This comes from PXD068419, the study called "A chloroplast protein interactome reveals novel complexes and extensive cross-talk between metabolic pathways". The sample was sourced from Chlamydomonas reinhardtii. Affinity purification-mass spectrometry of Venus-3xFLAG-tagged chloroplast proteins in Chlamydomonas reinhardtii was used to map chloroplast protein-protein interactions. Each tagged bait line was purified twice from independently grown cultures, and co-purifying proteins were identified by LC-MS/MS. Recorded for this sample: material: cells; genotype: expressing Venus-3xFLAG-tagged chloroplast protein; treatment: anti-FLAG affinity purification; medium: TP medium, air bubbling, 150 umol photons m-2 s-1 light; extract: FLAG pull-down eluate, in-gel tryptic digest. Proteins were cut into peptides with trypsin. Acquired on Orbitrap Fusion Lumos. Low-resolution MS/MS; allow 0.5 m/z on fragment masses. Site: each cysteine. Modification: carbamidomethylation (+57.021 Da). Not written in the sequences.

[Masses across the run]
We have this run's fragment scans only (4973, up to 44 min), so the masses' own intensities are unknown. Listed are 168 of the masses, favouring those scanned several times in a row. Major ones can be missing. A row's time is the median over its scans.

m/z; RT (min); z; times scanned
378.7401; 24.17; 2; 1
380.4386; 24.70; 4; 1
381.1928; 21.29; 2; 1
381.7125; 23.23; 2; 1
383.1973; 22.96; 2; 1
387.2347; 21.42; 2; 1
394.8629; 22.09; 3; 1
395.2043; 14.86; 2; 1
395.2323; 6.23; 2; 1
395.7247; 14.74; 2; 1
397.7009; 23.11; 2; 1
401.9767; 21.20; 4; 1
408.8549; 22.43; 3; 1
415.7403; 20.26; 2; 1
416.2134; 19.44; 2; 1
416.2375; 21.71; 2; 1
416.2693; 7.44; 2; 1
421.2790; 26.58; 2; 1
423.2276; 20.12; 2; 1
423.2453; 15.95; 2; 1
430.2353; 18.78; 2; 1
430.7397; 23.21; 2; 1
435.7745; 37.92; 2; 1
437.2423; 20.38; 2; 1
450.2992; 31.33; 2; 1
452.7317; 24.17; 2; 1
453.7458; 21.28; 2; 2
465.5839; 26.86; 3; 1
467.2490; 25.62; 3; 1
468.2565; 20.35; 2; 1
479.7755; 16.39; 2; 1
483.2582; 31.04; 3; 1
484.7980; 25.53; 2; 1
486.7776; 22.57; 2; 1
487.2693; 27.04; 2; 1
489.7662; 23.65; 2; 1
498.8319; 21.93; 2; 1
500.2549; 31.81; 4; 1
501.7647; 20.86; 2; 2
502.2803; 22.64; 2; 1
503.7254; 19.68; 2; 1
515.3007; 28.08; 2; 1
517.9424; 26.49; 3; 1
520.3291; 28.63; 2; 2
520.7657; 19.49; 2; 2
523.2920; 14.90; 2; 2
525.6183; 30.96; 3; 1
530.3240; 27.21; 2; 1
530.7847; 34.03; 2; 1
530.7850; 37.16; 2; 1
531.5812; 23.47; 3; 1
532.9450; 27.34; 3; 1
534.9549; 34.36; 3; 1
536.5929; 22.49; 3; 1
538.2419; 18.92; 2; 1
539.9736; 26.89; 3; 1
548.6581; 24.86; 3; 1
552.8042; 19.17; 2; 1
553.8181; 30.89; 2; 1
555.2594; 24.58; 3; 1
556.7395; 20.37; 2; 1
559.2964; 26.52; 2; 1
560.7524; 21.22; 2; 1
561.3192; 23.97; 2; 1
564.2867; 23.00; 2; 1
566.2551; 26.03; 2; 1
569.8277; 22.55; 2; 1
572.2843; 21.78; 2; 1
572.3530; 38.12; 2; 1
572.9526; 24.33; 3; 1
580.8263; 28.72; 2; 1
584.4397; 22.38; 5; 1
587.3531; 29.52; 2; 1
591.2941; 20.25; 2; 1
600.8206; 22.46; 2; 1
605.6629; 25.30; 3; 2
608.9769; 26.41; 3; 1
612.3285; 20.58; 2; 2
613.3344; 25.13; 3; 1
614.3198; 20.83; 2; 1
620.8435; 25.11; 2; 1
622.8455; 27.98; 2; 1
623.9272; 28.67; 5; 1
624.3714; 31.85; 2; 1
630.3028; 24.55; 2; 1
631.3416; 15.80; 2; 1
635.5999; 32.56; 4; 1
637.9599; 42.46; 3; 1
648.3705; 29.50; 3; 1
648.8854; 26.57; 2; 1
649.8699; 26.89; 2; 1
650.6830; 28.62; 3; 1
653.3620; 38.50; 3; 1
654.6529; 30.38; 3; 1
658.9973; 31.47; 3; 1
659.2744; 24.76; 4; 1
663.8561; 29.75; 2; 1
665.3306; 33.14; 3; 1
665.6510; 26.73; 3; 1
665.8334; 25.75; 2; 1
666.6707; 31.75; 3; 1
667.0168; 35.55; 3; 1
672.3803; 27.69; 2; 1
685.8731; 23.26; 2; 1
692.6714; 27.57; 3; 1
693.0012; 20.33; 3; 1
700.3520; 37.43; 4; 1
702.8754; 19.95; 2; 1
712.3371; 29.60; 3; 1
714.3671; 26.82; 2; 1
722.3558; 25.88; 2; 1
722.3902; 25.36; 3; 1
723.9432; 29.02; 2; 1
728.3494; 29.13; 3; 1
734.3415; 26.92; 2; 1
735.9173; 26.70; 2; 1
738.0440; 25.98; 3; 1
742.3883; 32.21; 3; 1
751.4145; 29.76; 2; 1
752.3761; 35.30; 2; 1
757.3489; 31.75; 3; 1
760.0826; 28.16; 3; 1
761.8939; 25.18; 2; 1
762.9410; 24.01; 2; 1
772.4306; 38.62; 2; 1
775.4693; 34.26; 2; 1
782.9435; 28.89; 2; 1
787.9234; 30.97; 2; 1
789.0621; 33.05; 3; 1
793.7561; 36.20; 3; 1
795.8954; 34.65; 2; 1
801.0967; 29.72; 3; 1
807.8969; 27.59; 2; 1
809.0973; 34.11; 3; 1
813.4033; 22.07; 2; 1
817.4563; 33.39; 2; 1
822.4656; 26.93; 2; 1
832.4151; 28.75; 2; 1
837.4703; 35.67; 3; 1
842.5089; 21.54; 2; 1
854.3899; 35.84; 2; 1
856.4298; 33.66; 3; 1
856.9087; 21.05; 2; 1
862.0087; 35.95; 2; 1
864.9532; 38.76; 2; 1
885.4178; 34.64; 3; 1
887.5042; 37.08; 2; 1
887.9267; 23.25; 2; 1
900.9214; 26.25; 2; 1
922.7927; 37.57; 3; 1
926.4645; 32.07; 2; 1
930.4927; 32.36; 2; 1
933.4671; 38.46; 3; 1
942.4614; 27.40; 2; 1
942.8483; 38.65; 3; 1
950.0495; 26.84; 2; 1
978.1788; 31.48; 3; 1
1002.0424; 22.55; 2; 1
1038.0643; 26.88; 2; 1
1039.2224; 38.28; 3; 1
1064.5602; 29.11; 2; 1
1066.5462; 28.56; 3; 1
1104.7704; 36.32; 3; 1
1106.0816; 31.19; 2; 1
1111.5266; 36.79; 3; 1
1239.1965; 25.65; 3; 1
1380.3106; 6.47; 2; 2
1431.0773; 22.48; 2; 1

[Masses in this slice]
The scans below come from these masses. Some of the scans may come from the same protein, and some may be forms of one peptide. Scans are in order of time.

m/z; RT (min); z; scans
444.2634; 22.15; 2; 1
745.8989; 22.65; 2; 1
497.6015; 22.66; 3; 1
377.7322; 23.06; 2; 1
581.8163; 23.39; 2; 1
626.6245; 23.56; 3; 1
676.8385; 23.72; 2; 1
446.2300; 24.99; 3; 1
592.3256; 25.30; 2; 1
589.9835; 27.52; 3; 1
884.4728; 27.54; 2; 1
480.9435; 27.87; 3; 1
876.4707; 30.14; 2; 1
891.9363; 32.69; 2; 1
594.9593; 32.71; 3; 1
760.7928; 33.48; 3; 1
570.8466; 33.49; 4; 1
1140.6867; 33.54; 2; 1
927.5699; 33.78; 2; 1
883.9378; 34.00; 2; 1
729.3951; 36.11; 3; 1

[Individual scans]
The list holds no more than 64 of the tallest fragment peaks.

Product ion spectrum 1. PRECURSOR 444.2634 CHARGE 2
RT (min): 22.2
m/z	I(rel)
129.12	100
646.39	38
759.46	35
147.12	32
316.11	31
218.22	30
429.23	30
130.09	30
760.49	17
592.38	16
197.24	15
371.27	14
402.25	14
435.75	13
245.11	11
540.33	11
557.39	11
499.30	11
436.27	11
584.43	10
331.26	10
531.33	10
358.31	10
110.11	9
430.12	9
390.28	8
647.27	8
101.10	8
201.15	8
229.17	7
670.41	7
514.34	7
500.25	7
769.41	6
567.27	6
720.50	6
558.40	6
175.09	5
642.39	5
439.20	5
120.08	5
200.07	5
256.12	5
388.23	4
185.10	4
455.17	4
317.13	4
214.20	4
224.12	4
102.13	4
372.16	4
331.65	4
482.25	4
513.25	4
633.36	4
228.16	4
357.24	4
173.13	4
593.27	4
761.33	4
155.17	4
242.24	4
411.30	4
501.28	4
Ion assignments:
| m/z | ion |
|---|---|
| 129.12 | y1-H2O |
| 646.39 | y6 |
| 759.46 | y7 |
| 147.12 | y1 |
| 218.22 | y2 |
| 760.49 | y7 isotope |
| 371.27 | b7^2+ or y7-H2O^2+ |
| 402.25 | y4 |
| 540.33 | b5-NH3 |
| 557.39 | b5 |
| 331.26 | y3 |
| 531.33 | y5 |
| 647.27 | y6 isotope |
| 101.10 | a1 |
| 201.15 | y2-NH3 |
| 670.41 | b6 |
| 514.34 | y5-NH3 |
| 642.39 | a6 |
| 214.20 | a2 |
| 224.12 | b2-H2O |
| 513.25 | y5-H2O |
| 357.24 | b3 |
| 242.24 | b2 |
Top hit: KLDEALAK [near certain]

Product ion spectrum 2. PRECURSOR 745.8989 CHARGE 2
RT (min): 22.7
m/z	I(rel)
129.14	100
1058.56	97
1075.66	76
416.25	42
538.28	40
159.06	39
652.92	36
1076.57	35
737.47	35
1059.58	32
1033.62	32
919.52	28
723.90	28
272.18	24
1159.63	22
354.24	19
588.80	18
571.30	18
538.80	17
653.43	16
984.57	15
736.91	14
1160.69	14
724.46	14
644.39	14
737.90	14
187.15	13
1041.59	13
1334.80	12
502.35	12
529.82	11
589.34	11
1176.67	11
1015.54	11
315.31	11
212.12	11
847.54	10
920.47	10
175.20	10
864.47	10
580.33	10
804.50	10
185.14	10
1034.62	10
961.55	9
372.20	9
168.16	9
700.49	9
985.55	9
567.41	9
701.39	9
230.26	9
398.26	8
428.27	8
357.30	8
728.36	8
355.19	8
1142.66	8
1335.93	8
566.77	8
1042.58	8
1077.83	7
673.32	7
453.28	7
Ion assignments:
| m/z | ion |
|---|---|
| 1058.56 | y8-NH3 |
| 1075.66 | y8 |
| 416.25 | b4 |
| 538.28 | y8^2+ |
| 159.06 | a2 |
| 652.92 | y10^2+ |
| 1076.57 | y8 isotope |
| 1059.58 | y8-NH3 isotope |
| 272.18 | y2 |
| 1159.63 | y9-NH3 |
| 588.80 | y9^2+ |
| 571.30 | y4-NH3 |
| 736.91 | prec-H2O^2+ |
| 1160.69 | y9-NH3 isotope |
| 187.15 | b2 |
| 1176.67 | y9 |
| 315.31 | b3 |
| 847.54 | y6-NH3 |
| 175.20 | y1 |
| 864.47 | y6 |
| 961.55 | y7-NH3 |
| 398.26 | b4-H2O |
| 428.27 | y3 |
Top hit: SVKTPNYICRPR [near certain]

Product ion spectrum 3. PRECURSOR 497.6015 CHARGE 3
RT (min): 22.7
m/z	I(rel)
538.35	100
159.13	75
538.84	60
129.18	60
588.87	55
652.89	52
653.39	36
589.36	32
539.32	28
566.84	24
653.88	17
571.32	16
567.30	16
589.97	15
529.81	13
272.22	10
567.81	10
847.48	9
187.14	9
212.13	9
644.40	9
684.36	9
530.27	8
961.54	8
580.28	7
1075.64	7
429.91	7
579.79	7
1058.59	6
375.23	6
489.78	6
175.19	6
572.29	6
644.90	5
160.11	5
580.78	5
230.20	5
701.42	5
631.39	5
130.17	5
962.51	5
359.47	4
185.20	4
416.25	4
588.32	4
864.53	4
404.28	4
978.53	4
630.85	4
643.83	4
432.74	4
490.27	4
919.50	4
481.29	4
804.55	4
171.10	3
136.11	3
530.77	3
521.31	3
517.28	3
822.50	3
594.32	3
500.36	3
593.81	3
Same neutral mass as scan 2, in a different charge state and at about the same time. Shared peaks include that scan's b4, y1, y2, y6, y8, y8^2+, y9^2+ and y10^2+.
Ion assignments:
| m/z | ion |
|---|---|
| 538.35 | y8^2+ |
| 159.13 | a2 |
| 588.87 | y9^2+ |
| 652.89 | y10^2+ |
| 571.32 | y4-NH3 |
| 272.22 | y2 |
| 847.48 | y6-NH3 |
| 187.14 | b2 |
| 684.36 | y5-NH3 |
| 1075.64 | y8 |
| 489.78 | y7^2+ |
| 175.19 | y1 |
| 572.29 | y4-NH3 isotope |
| 701.42 | y5 |
| 416.25 | b4 |
| 588.32 | y4 |
| 864.53 | y6 |
| 978.53 | y7 |
| 432.74 | y6^2+ |
| 136.11 | imm Y |
Top hit: SVKTPNYICRPR [near certain]

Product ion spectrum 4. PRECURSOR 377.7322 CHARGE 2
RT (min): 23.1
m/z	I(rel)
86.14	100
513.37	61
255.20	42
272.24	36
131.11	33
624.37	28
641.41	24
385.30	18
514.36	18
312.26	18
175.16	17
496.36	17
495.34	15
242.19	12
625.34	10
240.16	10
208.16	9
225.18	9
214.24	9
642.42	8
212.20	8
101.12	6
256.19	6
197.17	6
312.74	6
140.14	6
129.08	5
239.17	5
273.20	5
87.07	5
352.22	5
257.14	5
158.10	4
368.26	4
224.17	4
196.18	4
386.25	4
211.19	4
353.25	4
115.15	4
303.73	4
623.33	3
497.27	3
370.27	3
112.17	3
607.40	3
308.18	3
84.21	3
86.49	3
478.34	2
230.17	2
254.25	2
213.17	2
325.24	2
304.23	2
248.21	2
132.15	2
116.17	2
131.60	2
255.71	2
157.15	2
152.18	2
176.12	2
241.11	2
Ion assignments:
| m/z | ion |
|---|---|
| 86.14 | imm L/I |
| 513.37 | y5 |
| 255.20 | y2-NH3 |
| 272.24 | y2 |
| 385.30 | y3 |
| 514.36 | y5 isotope |
| 175.16 | y1 |
| 496.36 | y5-NH3 |
| 495.34 | y5-H2O |
| 242.19 | b3 |
| 225.18 | b3-NH3 |
| 214.24 | a3 |
| 101.12 | a2 |
| 129.08 | b2 |
| 352.22 | b5-H2O |
| 158.10 | y1-NH3 |
| 368.26 | y3-NH3 |
| 224.17 | b3-H2O |
| 386.25 | y3 isotope |
| 497.27 | y5-NH3 isotope |
| 370.27 | b5 |
| 254.25 | y2-H2O |
| 157.15 | y1-H2O |
Top hit: GALAGLPR [toss-up]; else GAIAGLPR [toss-up]; else AGLQPLR [long shot]

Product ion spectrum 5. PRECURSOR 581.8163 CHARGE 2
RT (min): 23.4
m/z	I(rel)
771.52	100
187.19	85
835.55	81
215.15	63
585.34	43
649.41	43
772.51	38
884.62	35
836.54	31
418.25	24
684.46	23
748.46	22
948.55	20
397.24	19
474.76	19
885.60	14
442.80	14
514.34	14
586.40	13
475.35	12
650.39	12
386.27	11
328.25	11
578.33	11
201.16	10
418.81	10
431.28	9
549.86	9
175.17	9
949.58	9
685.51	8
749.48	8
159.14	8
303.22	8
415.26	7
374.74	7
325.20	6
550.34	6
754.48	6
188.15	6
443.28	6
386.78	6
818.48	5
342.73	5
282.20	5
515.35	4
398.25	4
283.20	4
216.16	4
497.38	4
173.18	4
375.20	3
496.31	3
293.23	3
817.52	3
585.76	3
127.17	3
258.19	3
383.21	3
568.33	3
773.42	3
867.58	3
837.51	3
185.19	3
Ion assignments:
| m/z | ion |
|---|---|
| 187.19 | a2 |
| 835.55 | y7 |
| 215.15 | b2 |
| 585.34 | b6 |
| 649.41 | y5 |
| 836.54 | y7 isotope |
| 418.25 | y7^2+ |
| 748.46 | y6 |
| 948.55 | y8 |
| 397.24 | b4-H2O |
| 474.76 | y8^2+ |
| 514.34 | b5 |
| 650.39 | y5 isotope |
| 328.25 | b3 |
| 578.33 | y4 |
| 431.28 | y3 |
| 175.17 | y1 |
| 949.58 | y8 isotope |
| 749.48 | y6 isotope |
| 303.22 | y2 |
| 415.26 | b4 |
| 374.74 | y6^2+ |
| 325.20 | y5^2+ |
| 818.48 | y7-NH3 |
| 515.35 | b5 isotope |
| 496.31 | b5-H2O |
| 817.52 | y7-H2O |
Top hit: DVISVAM[+15.9949]KQR [near certain]

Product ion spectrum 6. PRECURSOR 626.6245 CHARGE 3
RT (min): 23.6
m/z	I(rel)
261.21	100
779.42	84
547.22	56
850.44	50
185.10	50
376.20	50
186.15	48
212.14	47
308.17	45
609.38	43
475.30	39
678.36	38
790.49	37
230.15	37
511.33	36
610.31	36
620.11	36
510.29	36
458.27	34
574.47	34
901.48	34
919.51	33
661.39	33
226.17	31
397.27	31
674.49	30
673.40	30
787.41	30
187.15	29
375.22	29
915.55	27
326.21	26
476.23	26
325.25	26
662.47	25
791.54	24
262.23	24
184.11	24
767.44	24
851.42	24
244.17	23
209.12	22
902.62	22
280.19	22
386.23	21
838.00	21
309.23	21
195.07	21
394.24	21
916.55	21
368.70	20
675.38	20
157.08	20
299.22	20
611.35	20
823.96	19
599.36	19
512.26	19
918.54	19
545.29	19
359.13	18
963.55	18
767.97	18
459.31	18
Ion assignments:
| m/z | ion |
|---|---|
| 779.42 | y7 |
| 547.22 | y5 |
| 850.44 | y8 |
| 678.36 | y6 |
| 458.27 | b7^2+ |
| 673.40 | b5 |
| 787.41 | b6 |
| 375.22 | y3 |
| 915.55 | b7 |
| 851.42 | y8 isotope |
| 209.12 | b3^2+ |
| 394.24 | b6^2+ |
| 916.55 | b7 isotope |
| 157.08 | y1-H2O |
| 545.29 | b4 |
| 963.55 | y9 |
Top hit: MREQQNQLATMGDAER [near certain]

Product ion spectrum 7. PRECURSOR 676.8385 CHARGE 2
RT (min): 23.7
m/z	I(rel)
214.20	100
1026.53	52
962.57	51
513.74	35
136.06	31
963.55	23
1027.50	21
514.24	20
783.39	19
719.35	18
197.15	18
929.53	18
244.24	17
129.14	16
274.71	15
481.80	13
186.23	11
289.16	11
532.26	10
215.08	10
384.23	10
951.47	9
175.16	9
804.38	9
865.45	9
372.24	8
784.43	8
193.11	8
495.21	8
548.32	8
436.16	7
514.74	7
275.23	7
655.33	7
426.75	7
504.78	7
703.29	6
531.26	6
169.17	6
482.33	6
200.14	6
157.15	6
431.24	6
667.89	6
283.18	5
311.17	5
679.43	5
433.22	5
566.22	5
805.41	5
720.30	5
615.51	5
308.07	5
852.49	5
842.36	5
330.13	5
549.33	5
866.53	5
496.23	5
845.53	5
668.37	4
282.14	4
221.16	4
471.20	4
Ion assignments:
| m/z | ion |
|---|---|
| 214.20 | b2 |
| 1026.53 | y8 |
| 513.74 | y8^2+ |
| 136.06 | imm Y |
| 1027.50 | y8 isotope |
| 197.15 | b2-NH3 |
| 929.53 | y7 |
| 244.24 | y2 |
| 129.14 | y1-H2O |
| 186.23 | a2 |
| 532.26 | y4 |
| 804.38 | b7-NH3 |
| 372.24 | y3 |
| 667.89 | prec-H2O^2+ |
| 679.43 | y5 |
| 805.41 | b7-NH3 isotope |
| 842.36 | y6 |
Top hit: VNIPSYM[+15.9949]CKPK [near certain]

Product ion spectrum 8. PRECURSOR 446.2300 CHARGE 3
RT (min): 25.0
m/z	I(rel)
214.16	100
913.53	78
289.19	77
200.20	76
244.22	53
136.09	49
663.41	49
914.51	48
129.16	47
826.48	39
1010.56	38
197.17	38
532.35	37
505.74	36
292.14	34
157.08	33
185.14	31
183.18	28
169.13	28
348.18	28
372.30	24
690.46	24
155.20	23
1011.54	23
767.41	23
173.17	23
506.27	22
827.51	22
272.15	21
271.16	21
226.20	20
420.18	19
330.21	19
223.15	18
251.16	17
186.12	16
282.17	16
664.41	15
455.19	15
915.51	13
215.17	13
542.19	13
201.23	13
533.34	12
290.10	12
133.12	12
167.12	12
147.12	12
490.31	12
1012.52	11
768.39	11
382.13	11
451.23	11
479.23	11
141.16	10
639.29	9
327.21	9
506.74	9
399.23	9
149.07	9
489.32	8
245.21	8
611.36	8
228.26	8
Against scan 7, the neutral mass is about 15.99 Da lighter. Recurring here: that scan's b2, y2, y3 and y4. Moved by the same mass, divided by the ion's charge: that scan's y5 to 663.41, y6 to 826.48, y7 to 913.53, y8 to 1010.56, y8^2+ to 505.74.
Ion assignments:
| m/z | ion |
|---|---|
| 214.16 | b2 |
| 913.53 | y7 |
| 244.22 | y2 |
| 136.09 | imm Y |
| 663.41 | y5 |
| 914.51 | y7 isotope |
| 129.16 | y1-H2O |
| 826.48 | y6 |
| 1010.56 | y8 |
| 197.17 | b2-NH3 |
| 532.35 | y4 |
| 505.74 | y8^2+ |
| 372.30 | y3 |
| 1011.54 | y8 isotope |
| 827.51 | y6 isotope |
| 226.20 | y2-H2O |
| 664.41 | y5 isotope |
| 533.34 | y4 isotope |
| 147.12 | y1 |
| 327.21 | b3 |
Top hit: VNIPSYMCKPK [near certain]

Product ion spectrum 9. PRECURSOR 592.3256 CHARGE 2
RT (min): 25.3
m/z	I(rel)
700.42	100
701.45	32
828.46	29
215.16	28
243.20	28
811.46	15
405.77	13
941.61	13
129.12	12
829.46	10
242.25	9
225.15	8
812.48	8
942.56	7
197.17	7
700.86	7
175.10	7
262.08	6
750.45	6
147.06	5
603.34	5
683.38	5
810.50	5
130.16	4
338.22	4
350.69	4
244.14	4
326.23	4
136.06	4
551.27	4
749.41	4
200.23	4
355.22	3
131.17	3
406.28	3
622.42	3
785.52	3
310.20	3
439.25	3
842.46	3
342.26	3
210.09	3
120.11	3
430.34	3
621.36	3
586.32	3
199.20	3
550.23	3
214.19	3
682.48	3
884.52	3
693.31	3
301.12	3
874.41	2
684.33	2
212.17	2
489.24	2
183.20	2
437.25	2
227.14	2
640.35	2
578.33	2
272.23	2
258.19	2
Ion assignments:
| m/z | ion |
|---|---|
| 700.42 | y6 |
| 828.46 | y7 |
| 215.16 | a2 |
| 243.20 | b2 |
| 811.46 | y7-NH3 |
| 405.77 | y7-H2O^2+ |
| 941.61 | y8 |
| 829.46 | y7 isotope |
| 225.15 | b2-H2O |
| 812.48 | y7-NH3 isotope |
| 942.56 | y8 isotope |
| 175.10 | y1 |
| 262.08 | y2 |
| 603.34 | y5 |
| 683.38 | y6-NH3 |
| 810.50 | y7-H2O |
| 338.22 | b3-H2O |
| 586.32 | y5-NH3 |
| 682.48 | y6-H2O |
| 684.33 | y6-NH3 isotope |
| 489.24 | y4 |
Top hit: ELIQPNNLSR [near certain]

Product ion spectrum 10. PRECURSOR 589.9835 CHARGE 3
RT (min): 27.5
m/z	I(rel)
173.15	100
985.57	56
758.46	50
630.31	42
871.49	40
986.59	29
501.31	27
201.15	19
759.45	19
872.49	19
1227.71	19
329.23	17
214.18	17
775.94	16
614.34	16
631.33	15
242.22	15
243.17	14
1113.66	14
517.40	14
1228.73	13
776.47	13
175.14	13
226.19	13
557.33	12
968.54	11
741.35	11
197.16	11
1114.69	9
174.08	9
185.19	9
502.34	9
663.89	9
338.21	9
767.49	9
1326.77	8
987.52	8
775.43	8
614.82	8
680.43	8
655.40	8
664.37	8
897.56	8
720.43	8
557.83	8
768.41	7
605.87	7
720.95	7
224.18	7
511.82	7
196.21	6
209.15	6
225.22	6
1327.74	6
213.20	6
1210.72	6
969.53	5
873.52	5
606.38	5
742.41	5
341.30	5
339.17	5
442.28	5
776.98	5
Ion assignments:
| m/z | ion |
|---|---|
| 173.15 | a2 |
| 985.57 | y7 |
| 758.46 | y5 |
| 630.31 | y4 |
| 871.49 | y6 |
| 986.59 | y7 isotope |
| 501.31 | y3 |
| 201.15 | b2 |
| 759.45 | y5 isotope |
| 872.49 | y6 isotope |
| 1227.71 | y9 |
| 329.23 | b3 |
| 614.34 | y9^2+ |
| 631.33 | y4 isotope |
| 1113.66 | y8 |
| 1228.73 | y9 isotope |
| 175.14 | y1 |
| 557.33 | y8^2+ |
| 968.54 | y7-NH3 |
| 741.35 | y5-NH3 |
| 1114.69 | y8 isotope |
| 502.34 | y3 isotope |
| 663.89 | y10^2+ |
| 338.21 | y2 |
| 1326.77 | y10 |
| 775.43 | y12-H2O^2+ |
| 655.40 | b6 |
| 897.56 | b8 |
| 720.43 | y11^2+ |
| 1327.74 | y10 isotope |
| 1210.72 | y9-NH3 |
| 969.53 | y7-NH3 isotope |
| 742.41 | y5-NH3 isotope |
| 442.28 | b4 |
Top hit: SLQLVNKNLQEYYR [near certain]

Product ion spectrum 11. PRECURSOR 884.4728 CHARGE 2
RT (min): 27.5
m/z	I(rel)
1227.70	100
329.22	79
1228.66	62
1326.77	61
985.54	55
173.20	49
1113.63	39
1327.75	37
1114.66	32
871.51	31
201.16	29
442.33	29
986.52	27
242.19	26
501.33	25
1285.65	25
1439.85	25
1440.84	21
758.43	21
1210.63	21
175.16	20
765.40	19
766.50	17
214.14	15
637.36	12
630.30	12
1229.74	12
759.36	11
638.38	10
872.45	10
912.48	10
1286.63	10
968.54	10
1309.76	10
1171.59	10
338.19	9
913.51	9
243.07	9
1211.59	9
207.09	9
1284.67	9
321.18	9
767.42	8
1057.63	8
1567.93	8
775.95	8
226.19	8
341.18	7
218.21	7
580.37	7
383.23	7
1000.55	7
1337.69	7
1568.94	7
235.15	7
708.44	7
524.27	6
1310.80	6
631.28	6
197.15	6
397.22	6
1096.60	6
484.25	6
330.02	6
The same neutral mass as scan 10, at another charge and at about the same time. Recurring here: that scan's y3, y4, y5, y6, y7, y8, y9 and y10.
Ion assignments:
| m/z | ion |
|---|---|
| 1227.70 | y9 |
| 329.22 | b3 |
| 1228.66 | y9 isotope |
| 1326.77 | y10 |
| 985.54 | y7 |
| 173.20 | a2 |
| 1113.63 | y8 |
| 1327.75 | y10 isotope |
| 1114.66 | y8 isotope |
| 871.51 | y6 |
| 201.16 | b2 |
| 442.33 | b4 |
| 986.52 | y7 isotope |
| 501.33 | y3 |
| 1439.85 | y11 |
| 1440.84 | y11 isotope |
| 758.43 | y5 |
| 1210.63 | y9-NH3 |
| 175.16 | y1 |
| 637.36 | b6-H2O |
| 630.30 | y4 |
| 759.36 | y5 isotope |
| 872.45 | y6 isotope |
| 968.54 | y7-NH3 |
| 1309.76 | y10-NH3 |
| 338.19 | y2 |
| 1211.59 | y9-NH3 isotope |
| 321.18 | y2-NH3 |
| 1567.93 | y12 |
| 1568.94 | y12 isotope |
| 524.27 | b5-NH3 |
| 1310.80 | y10-NH3 isotope |
| 631.28 | y4 isotope |
| 1096.60 | y8-NH3 |
| 484.25 | y3-NH3 |
Top hit: SLQLVNKNLQEYYR [near certain]

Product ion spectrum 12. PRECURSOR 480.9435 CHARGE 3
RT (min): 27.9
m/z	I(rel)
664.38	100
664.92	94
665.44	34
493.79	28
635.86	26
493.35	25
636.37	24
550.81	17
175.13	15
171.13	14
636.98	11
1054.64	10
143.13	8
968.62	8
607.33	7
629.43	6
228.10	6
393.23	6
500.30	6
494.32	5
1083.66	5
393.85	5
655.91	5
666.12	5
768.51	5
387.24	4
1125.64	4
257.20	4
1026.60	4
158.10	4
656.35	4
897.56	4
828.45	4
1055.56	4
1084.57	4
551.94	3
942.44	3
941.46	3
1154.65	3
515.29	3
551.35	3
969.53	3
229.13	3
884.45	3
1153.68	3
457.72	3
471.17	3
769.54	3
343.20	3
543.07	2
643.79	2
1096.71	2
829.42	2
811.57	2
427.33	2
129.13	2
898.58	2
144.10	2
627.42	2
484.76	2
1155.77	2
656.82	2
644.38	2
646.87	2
Ion assignments:
| m/z | ion |
|---|---|
| 664.38 | y12^2+ |
| 493.79 | y8^2+ |
| 635.86 | y11^2+ |
| 550.81 | y9^2+ |
| 175.13 | y1 |
| 171.13 | b2 |
| 1054.64 | b10 |
| 143.13 | a2 |
| 607.33 | y10^2+ |
| 629.43 | y5 |
| 228.10 | b3 |
| 393.23 | y6^2+ |
| 500.30 | y4 |
| 768.51 | y6-NH3 |
| 387.24 | y3 |
| 257.20 | y2-NH3 |
| 158.10 | y1-NH3 |
| 656.35 | b7 |
| 897.56 | y7-NH3 |
| 1055.56 | b10 isotope |
| 941.46 | b9 |
| 457.72 | y7^2+ |
| 769.54 | y6-NH3 isotope |
| 898.58 | y7-NH3 isotope |
Top hit: LGGLDAERELIVR [near certain]

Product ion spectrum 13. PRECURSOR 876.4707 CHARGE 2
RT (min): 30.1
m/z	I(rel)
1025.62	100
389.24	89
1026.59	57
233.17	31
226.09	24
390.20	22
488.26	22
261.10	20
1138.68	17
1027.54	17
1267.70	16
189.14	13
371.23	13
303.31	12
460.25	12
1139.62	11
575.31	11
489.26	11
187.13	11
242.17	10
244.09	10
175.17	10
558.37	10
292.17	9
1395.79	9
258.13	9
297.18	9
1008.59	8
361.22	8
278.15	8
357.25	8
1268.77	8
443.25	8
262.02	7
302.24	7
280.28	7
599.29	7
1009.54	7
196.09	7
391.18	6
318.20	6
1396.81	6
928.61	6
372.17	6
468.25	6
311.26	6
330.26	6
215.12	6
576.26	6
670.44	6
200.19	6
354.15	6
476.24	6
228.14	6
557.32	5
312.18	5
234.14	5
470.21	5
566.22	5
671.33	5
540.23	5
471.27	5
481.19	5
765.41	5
Ion assignments:
| m/z | ion |
|---|---|
| 1025.62 | y8 |
| 1026.59 | y8 isotope |
| 226.09 | b3-H2O |
| 1138.68 | y9 |
| 1267.70 | y10 |
| 303.31 | y2 |
| 1139.62 | y9 isotope |
| 244.09 | b3 |
| 175.17 | y1 |
| 1395.79 | y11 |
| 1008.59 | y8-NH3 |
| 357.25 | b4 |
| 1268.77 | y10 isotope |
| 1396.81 | y11 isotope |
| 928.61 | y7 |
| 468.25 | b5-NH3 |
| 765.41 | y6 |
Top hit: GSVLQEIPYGYLEKR [near certain]

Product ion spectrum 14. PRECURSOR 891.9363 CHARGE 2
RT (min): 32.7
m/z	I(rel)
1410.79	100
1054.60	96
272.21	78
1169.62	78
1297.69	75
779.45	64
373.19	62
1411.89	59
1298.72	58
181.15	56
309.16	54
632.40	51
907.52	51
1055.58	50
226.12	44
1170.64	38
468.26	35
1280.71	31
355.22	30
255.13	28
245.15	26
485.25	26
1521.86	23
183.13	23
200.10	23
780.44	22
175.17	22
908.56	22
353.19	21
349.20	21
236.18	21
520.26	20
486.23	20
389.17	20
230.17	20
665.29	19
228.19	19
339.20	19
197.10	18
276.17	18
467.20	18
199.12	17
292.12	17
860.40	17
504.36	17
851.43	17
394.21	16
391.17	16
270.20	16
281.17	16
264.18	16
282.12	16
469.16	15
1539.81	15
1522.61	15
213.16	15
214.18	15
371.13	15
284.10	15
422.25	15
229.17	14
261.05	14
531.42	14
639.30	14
Ion assignments:
| m/z | ion |
|---|---|
| 1410.79 | y11 |
| 1054.60 | y8 |
| 272.21 | y2 |
| 1169.62 | y9 |
| 1297.69 | y10 |
| 779.45 | y6 |
| 373.19 | b3 |
| 1411.89 | y11 isotope |
| 632.40 | y5 |
| 907.52 | y7 |
| 1055.58 | y8 isotope |
| 1170.64 | y9 isotope |
| 468.26 | b4-H2O |
| 1280.71 | b10-H2O or y10-NH3 |
| 355.22 | b3-H2O |
| 255.13 | y2-NH3 |
| 245.15 | b2 |
| 485.25 | y4 |
| 1521.86 | y12-NH3 |
| 780.44 | y6 isotope |
| 175.17 | y1 |
| 908.56 | y7 isotope |
| 353.19 | y3-H2O |
| 486.23 | b4 |
Top hit: M[+15.9949]PQLQDFQFFNVPR [near certain]

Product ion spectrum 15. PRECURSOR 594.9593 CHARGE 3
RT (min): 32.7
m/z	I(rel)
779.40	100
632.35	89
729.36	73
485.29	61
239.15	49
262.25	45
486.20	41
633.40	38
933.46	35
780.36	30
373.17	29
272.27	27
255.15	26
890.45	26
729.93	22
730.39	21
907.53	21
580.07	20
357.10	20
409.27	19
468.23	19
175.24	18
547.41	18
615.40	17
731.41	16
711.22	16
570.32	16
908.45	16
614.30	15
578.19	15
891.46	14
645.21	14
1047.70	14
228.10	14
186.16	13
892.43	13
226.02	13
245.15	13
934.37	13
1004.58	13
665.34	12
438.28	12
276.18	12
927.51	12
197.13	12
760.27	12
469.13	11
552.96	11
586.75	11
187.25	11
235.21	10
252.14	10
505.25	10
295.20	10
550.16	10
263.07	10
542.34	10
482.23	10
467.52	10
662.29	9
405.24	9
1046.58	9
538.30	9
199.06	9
The same neutral mass as scan 14, at another charge and at about the same time. Shared peaks include scan 14's b2, b3, y1, y2, y4, y5, y6 and y7.
Ion assignments:
| m/z | ion |
|---|---|
| 779.40 | y6 |
| 632.35 | y5 |
| 729.36 | b6 |
| 485.29 | y4 |
| 633.40 | y5 isotope |
| 780.36 | y6 isotope |
| 373.17 | b3 |
| 272.27 | y2 |
| 255.15 | y2-NH3 |
| 890.45 | y7-NH3 |
| 907.53 | y7 |
| 468.23 | b4-H2O or y4-NH3 |
| 175.24 | y1 |
| 908.45 | y7 isotope |
| 614.30 | b5 |
| 891.46 | y7-NH3 isotope |
| 186.16 | y3^2+ |
| 245.15 | b2 |
Top hit: M[+15.9949]PQLQDFQFFNVPR [near certain]

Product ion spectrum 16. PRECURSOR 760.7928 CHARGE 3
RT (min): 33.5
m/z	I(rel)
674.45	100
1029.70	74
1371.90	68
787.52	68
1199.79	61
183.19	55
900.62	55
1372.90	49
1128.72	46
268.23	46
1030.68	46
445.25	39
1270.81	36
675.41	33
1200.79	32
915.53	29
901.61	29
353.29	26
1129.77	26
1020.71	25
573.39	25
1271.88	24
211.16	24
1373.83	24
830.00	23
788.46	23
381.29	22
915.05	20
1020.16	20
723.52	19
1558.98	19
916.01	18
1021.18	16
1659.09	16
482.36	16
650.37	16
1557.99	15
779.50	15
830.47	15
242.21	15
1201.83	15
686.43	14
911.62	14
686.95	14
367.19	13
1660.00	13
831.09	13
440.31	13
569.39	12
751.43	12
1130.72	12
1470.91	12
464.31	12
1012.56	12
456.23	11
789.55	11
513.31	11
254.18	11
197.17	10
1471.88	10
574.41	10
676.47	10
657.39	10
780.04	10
Ion assignments:
| m/z | ion |
|---|---|
| 674.45 | y6 |
| 1029.70 | y9 |
| 1371.90 | y13 |
| 787.52 | y7 |
| 1199.79 | y11 |
| 900.62 | y8 |
| 1372.90 | y13 isotope |
| 1128.72 | y10 |
| 1030.68 | y9 isotope |
| 445.25 | y4 |
| 1270.81 | y12 |
| 675.41 | y6 isotope |
| 1200.79 | y11 isotope |
| 901.61 | y8 isotope |
| 1129.77 | y10 isotope |
| 573.39 | y5 |
| 1271.88 | y12 isotope |
| 830.00 | y16^2+ |
| 788.46 | y7 isotope |
| 915.05 | y18^2+ |
| 1020.16 | y20^2+ |
| 723.52 | b7 |
| 1659.09 | y16 |
| 1557.99 | y15 |
| 779.50 | y15^2+ |
| 242.21 | b2 |
| 686.43 | y13^2+ |
| 1660.00 | y16 isotope |
| 1470.91 | y14 |
| 1012.56 | y9-NH3 |
| 1471.88 | y14 isotope |
| 574.41 | y5 isotope |
| 657.39 | y6-NH3 |
Top hit: IKPLGLTSVTAAVELITKGNVR [near certain]

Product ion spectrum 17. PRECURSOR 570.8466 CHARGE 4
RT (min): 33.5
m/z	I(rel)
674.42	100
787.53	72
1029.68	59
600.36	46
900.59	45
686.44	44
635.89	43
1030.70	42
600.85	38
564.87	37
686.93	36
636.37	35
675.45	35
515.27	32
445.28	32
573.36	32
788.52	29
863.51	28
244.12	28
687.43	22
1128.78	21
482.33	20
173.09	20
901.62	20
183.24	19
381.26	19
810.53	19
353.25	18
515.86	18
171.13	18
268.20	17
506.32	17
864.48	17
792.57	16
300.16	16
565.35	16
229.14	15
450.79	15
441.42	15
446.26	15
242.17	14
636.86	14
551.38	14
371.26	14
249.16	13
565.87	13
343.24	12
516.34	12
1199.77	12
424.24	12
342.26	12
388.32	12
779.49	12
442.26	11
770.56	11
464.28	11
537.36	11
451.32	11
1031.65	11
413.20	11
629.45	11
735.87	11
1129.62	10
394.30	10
The same neutral mass as scan 16, in a different charge state and at about the same time. Shared peaks include scan 16's y6, y7, y8, y9, y10, y11, y13^2+ and y15^2+.
Ion assignments:
| m/z | ion |
|---|---|
| 674.42 | y6 |
| 787.53 | y7 |
| 1029.68 | y9 |
| 600.36 | y11^2+ |
| 900.59 | y8 |
| 686.44 | y13^2+ |
| 635.89 | y12^2+ |
| 1030.70 | y9 isotope |
| 564.87 | y10^2+ |
| 675.45 | y6 isotope |
| 515.27 | y9^2+ |
| 445.28 | y4 |
| 573.36 | y5 |
| 788.52 | y7 isotope |
| 1128.78 | y10 |
| 901.62 | y8 isotope |
| 810.53 | b8 |
| 792.57 | b8-H2O |
| 450.79 | y8^2+ |
| 242.17 | b2 |
| 371.26 | y3-NH3 |
| 1199.77 | y11 |
| 388.32 | y3 |
| 779.49 | y15^2+ |
| 770.56 | y15-H2O^2+ or y7-NH3 |
| 735.87 | y14^2+ |
| 1129.62 | y10 isotope |
| 394.30 | y7^2+ |
Top hit: IKPLGLTSVTAAVELITKGNVR [near certain]

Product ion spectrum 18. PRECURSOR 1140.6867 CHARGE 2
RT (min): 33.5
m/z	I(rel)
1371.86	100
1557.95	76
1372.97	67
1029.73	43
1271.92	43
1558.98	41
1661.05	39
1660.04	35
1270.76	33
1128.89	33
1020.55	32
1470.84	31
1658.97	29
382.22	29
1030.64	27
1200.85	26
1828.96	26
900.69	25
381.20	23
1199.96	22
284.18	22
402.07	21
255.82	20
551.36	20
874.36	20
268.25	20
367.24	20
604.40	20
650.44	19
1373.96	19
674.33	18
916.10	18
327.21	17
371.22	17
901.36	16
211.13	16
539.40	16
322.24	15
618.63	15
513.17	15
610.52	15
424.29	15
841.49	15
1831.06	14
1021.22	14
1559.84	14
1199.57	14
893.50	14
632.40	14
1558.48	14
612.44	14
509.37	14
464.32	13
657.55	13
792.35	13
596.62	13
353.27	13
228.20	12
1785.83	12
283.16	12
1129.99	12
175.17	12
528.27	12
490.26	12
The same neutral mass as scan 17, in a different charge state and at about the same time. The peaks in common include that scan's y6, y8, y9, y10 and y11.
Ion assignments:
| m/z | ion |
|---|---|
| 1371.86 | y13 |
| 1557.95 | y15 |
| 1372.97 | y13 isotope |
| 1029.73 | y9 |
| 1660.04 | y16 isotope |
| 1270.76 | y12 |
| 1128.89 | y10 |
| 1020.55 | y20^2+ |
| 1470.84 | y14 |
| 1658.97 | y16 |
| 1030.64 | y9 isotope |
| 1828.96 | y18 |
| 900.69 | y8 |
| 1199.96 | y11 |
| 604.40 | b6-H2O |
| 674.33 | y6 |
| 371.22 | y3-NH3 |
| 322.24 | b3-NH3 |
| 424.29 | a4 |
| 509.37 | b5 |
| 657.55 | y6-NH3 |
| 1129.99 | y10 isotope |
| 175.17 | y1 |
Top hit: IKPLGLTSVTAAVELITKGNVR [near certain]

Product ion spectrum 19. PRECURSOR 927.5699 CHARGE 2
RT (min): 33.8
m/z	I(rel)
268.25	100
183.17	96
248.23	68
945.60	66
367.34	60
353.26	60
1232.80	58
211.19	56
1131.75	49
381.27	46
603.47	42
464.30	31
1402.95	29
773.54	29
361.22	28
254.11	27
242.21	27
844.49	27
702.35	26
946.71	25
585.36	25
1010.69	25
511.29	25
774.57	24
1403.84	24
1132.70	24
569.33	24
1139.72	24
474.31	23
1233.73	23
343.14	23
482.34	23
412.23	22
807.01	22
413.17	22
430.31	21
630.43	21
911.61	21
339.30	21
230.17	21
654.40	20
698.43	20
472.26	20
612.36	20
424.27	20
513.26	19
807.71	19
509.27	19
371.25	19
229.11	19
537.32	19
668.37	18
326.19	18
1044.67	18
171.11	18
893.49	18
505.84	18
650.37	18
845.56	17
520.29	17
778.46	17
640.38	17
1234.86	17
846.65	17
Relative to scan 16, this peptide measures about 426.23 Da lighter. Shared peaks include scan 16's b2. Moved by the same mass: scan 16's y6 to 248.23 (y2 here), y7 to 361.22 (y3 here), y8 to 474.31 (y4 here), y9 to 603.47 (y5 here), y11 to 773.54 (y7 here).
Ion assignments:
| m/z | ion |
|---|---|
| 248.23 | y2 |
| 945.60 | y9 |
| 1232.80 | y12 |
| 1131.75 | y11 |
| 603.47 | y5 |
| 464.30 | y9-H2O^2+ |
| 1402.95 | y14 |
| 773.54 | y7 |
| 361.22 | y3 |
| 242.21 | b2 |
| 844.49 | y8 |
| 946.71 | y9 isotope |
| 1010.69 | b10 |
| 1403.84 | y14 isotope |
| 1132.70 | y11 isotope |
| 474.31 | y4 |
| 1233.73 | y12 isotope |
| 807.01 | y16^2+ |
| 339.30 | b3 |
| 230.17 | y2-H2O |
| 509.27 | b5 |
| 1044.67 | y10 |
| 505.84 | b10^2+ |
| 845.56 | y8 isotope |
Top hit: IKPLGLTSVTAAVELITK [near certain]

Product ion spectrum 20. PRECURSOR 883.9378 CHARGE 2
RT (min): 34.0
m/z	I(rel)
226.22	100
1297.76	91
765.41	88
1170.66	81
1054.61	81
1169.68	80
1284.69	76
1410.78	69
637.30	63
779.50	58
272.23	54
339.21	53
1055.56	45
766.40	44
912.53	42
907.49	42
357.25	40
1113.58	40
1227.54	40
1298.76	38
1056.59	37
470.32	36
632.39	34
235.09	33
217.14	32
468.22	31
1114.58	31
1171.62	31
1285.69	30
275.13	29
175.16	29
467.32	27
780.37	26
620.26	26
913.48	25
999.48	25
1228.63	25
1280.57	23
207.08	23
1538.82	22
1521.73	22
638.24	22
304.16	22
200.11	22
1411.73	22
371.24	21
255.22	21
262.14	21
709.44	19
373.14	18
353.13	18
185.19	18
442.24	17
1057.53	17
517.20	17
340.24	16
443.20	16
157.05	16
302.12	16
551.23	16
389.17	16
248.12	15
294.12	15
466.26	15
Relative to scan 15, the neutral mass is about 16.00 Da lighter. Shared peaks include scan 15's y1, y2, y5, y6 and y7. Shifted by that mass: scan 15's b3 to 357.25.
Ion assignments:
| m/z | ion |
|---|---|
| 1297.76 | y10 |
| 1054.61 | y8 |
| 1169.68 | y9 |
| 1410.78 | y11 |
| 779.50 | y6 |
| 272.23 | y2 |
| 339.21 | b3-H2O |
| 1055.56 | y8 isotope |
| 907.49 | y7 |
| 357.25 | b3 |
| 1298.76 | y10 isotope |
| 470.32 | b4 |
| 632.39 | y5 |
| 175.16 | y1 |
| 467.32 | y4-H2O |
| 780.37 | y6 isotope |
| 1280.57 | y10-NH3 |
| 1538.82 | y12 |
| 1521.73 | y12-NH3 |
| 1411.73 | y11 isotope |
| 371.24 | y3 |
| 255.22 | y2-NH3 |
| 442.24 | a4 |
Top hit: MPQLQDFQFFNVPR [near certain]

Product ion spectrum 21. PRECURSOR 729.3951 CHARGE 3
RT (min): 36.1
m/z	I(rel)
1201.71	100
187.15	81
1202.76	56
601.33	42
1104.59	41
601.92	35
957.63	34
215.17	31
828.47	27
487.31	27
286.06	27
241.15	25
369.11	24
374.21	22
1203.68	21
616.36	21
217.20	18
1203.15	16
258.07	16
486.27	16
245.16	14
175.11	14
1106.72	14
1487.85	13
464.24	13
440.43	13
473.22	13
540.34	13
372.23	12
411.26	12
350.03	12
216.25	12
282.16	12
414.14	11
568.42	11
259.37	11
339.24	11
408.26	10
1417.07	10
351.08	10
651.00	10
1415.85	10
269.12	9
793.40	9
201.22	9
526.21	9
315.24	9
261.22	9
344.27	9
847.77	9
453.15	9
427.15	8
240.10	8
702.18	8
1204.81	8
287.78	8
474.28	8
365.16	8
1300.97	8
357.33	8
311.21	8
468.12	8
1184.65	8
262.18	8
Ion assignments:
| m/z | ion |
|---|---|
| 1201.71 | y10 |
| 187.15 | a2 |
| 1202.76 | y10 isotope |
| 601.33 | y10^2+ or b5 |
| 1104.59 | y9 |
| 957.63 | y8 |
| 215.17 | b2 |
| 828.47 | y7 |
| 487.31 | y4 |
| 369.11 | y9^3+ |
| 616.36 | y5 |
| 175.11 | y1 |
| 473.22 | b4 |
| 651.00 | y11^2+ |
| 1415.85 | y12 |
| 793.40 | y14^2+ |
| 344.27 | b3 |
| 365.16 | y6^2+ |
| 1184.65 | y10-NH3 |
Top hit: TLEEQVADVPFEVLEAIKR [near certain]

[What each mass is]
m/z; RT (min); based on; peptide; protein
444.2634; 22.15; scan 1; KLDEALAK; Eukaryotic translation initiation factor 3 subunit A (A0A2K3CZ51)
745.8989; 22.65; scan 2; SVKTPNYICRPR; rps4
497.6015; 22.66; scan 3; SVKTPNYICRPR; rps4
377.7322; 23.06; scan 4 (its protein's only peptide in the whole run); GALAGLPR (only a guess); Uncharacterized protein (A0A2K3E0U1), if the peptide is right (rests on one peptide)
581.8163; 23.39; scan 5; DVISVAM[+15.9949]KQR; rps4
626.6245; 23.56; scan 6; MREQQNQLATMGDAER; Chromatin-remodelling complex ATPase ISWI2 (Q4JLR9)
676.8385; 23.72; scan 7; VNIPSYM[+15.9949]CKPK; rps4
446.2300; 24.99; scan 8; VNIPSYMCKPK; rps4
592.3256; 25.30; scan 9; ELIQPNNLSR; PUM-HD domain-containing protein (A0A2K3D6L9)
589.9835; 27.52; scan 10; SLQLVNKNLQEYYR; rps4
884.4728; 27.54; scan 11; SLQLVNKNLQEYYR; rps4
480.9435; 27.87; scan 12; LGGLDAERELIVR; PUM-HD domain-containing protein (A0A2K3D6L9)
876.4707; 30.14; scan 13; GSVLQEIPYGYLEKR; LciC
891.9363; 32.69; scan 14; M[+15.9949]PQLQDFQFFNVPR; Chromatin-remodelling complex ATPase ISWI2 (Q4JLR9)
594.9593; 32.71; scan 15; M[+15.9949]PQLQDFQFFNVPR; Chromatin-remodelling complex ATPase ISWI2 (Q4JLR9)
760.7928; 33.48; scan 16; IKPLGLTSVTAAVELITKGNVR; rps4
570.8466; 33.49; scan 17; IKPLGLTSVTAAVELITKGNVR; rps4
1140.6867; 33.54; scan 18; IKPLGLTSVTAAVELITKGNVR; rps4
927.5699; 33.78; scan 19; IKPLGLTSVTAAVELITK; rps4
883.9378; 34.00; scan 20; MPQLQDFQFFNVPR; Chromatin-remodelling complex ATPase ISWI2 (Q4JLR9)
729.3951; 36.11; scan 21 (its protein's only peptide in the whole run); TLEEQVADVPFEVLEAIKR; rRNA biogenesis protein RRP36 (A0A2K3DF15) (rests on one peptide)

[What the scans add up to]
- Scans 2, 3, 5, 7, 8, 10, 11, 16, 17, 18 and 19: 6 peptides of Small ribosomal subunit protein uS4c (rps4, P48270). These scans cover residues 144-178, 198-219 and 224-235 of its 257 residues.
- Scans 6, 14, 15 and 20: 2 peptides of Chromatin-remodelling complex ATPase ISWI2 (CHLRE_12g508150v5, Q4JLR9). These scans cover residues 86-101 and 768-781 of its 1086 residues.
- Scans 9 and 12: 2 peptides of PUM-HD domain-containing protein (CHLRE_12g544700v5, A0A2K3D6L9). These scans cover residues 748-770 of its 824 residues.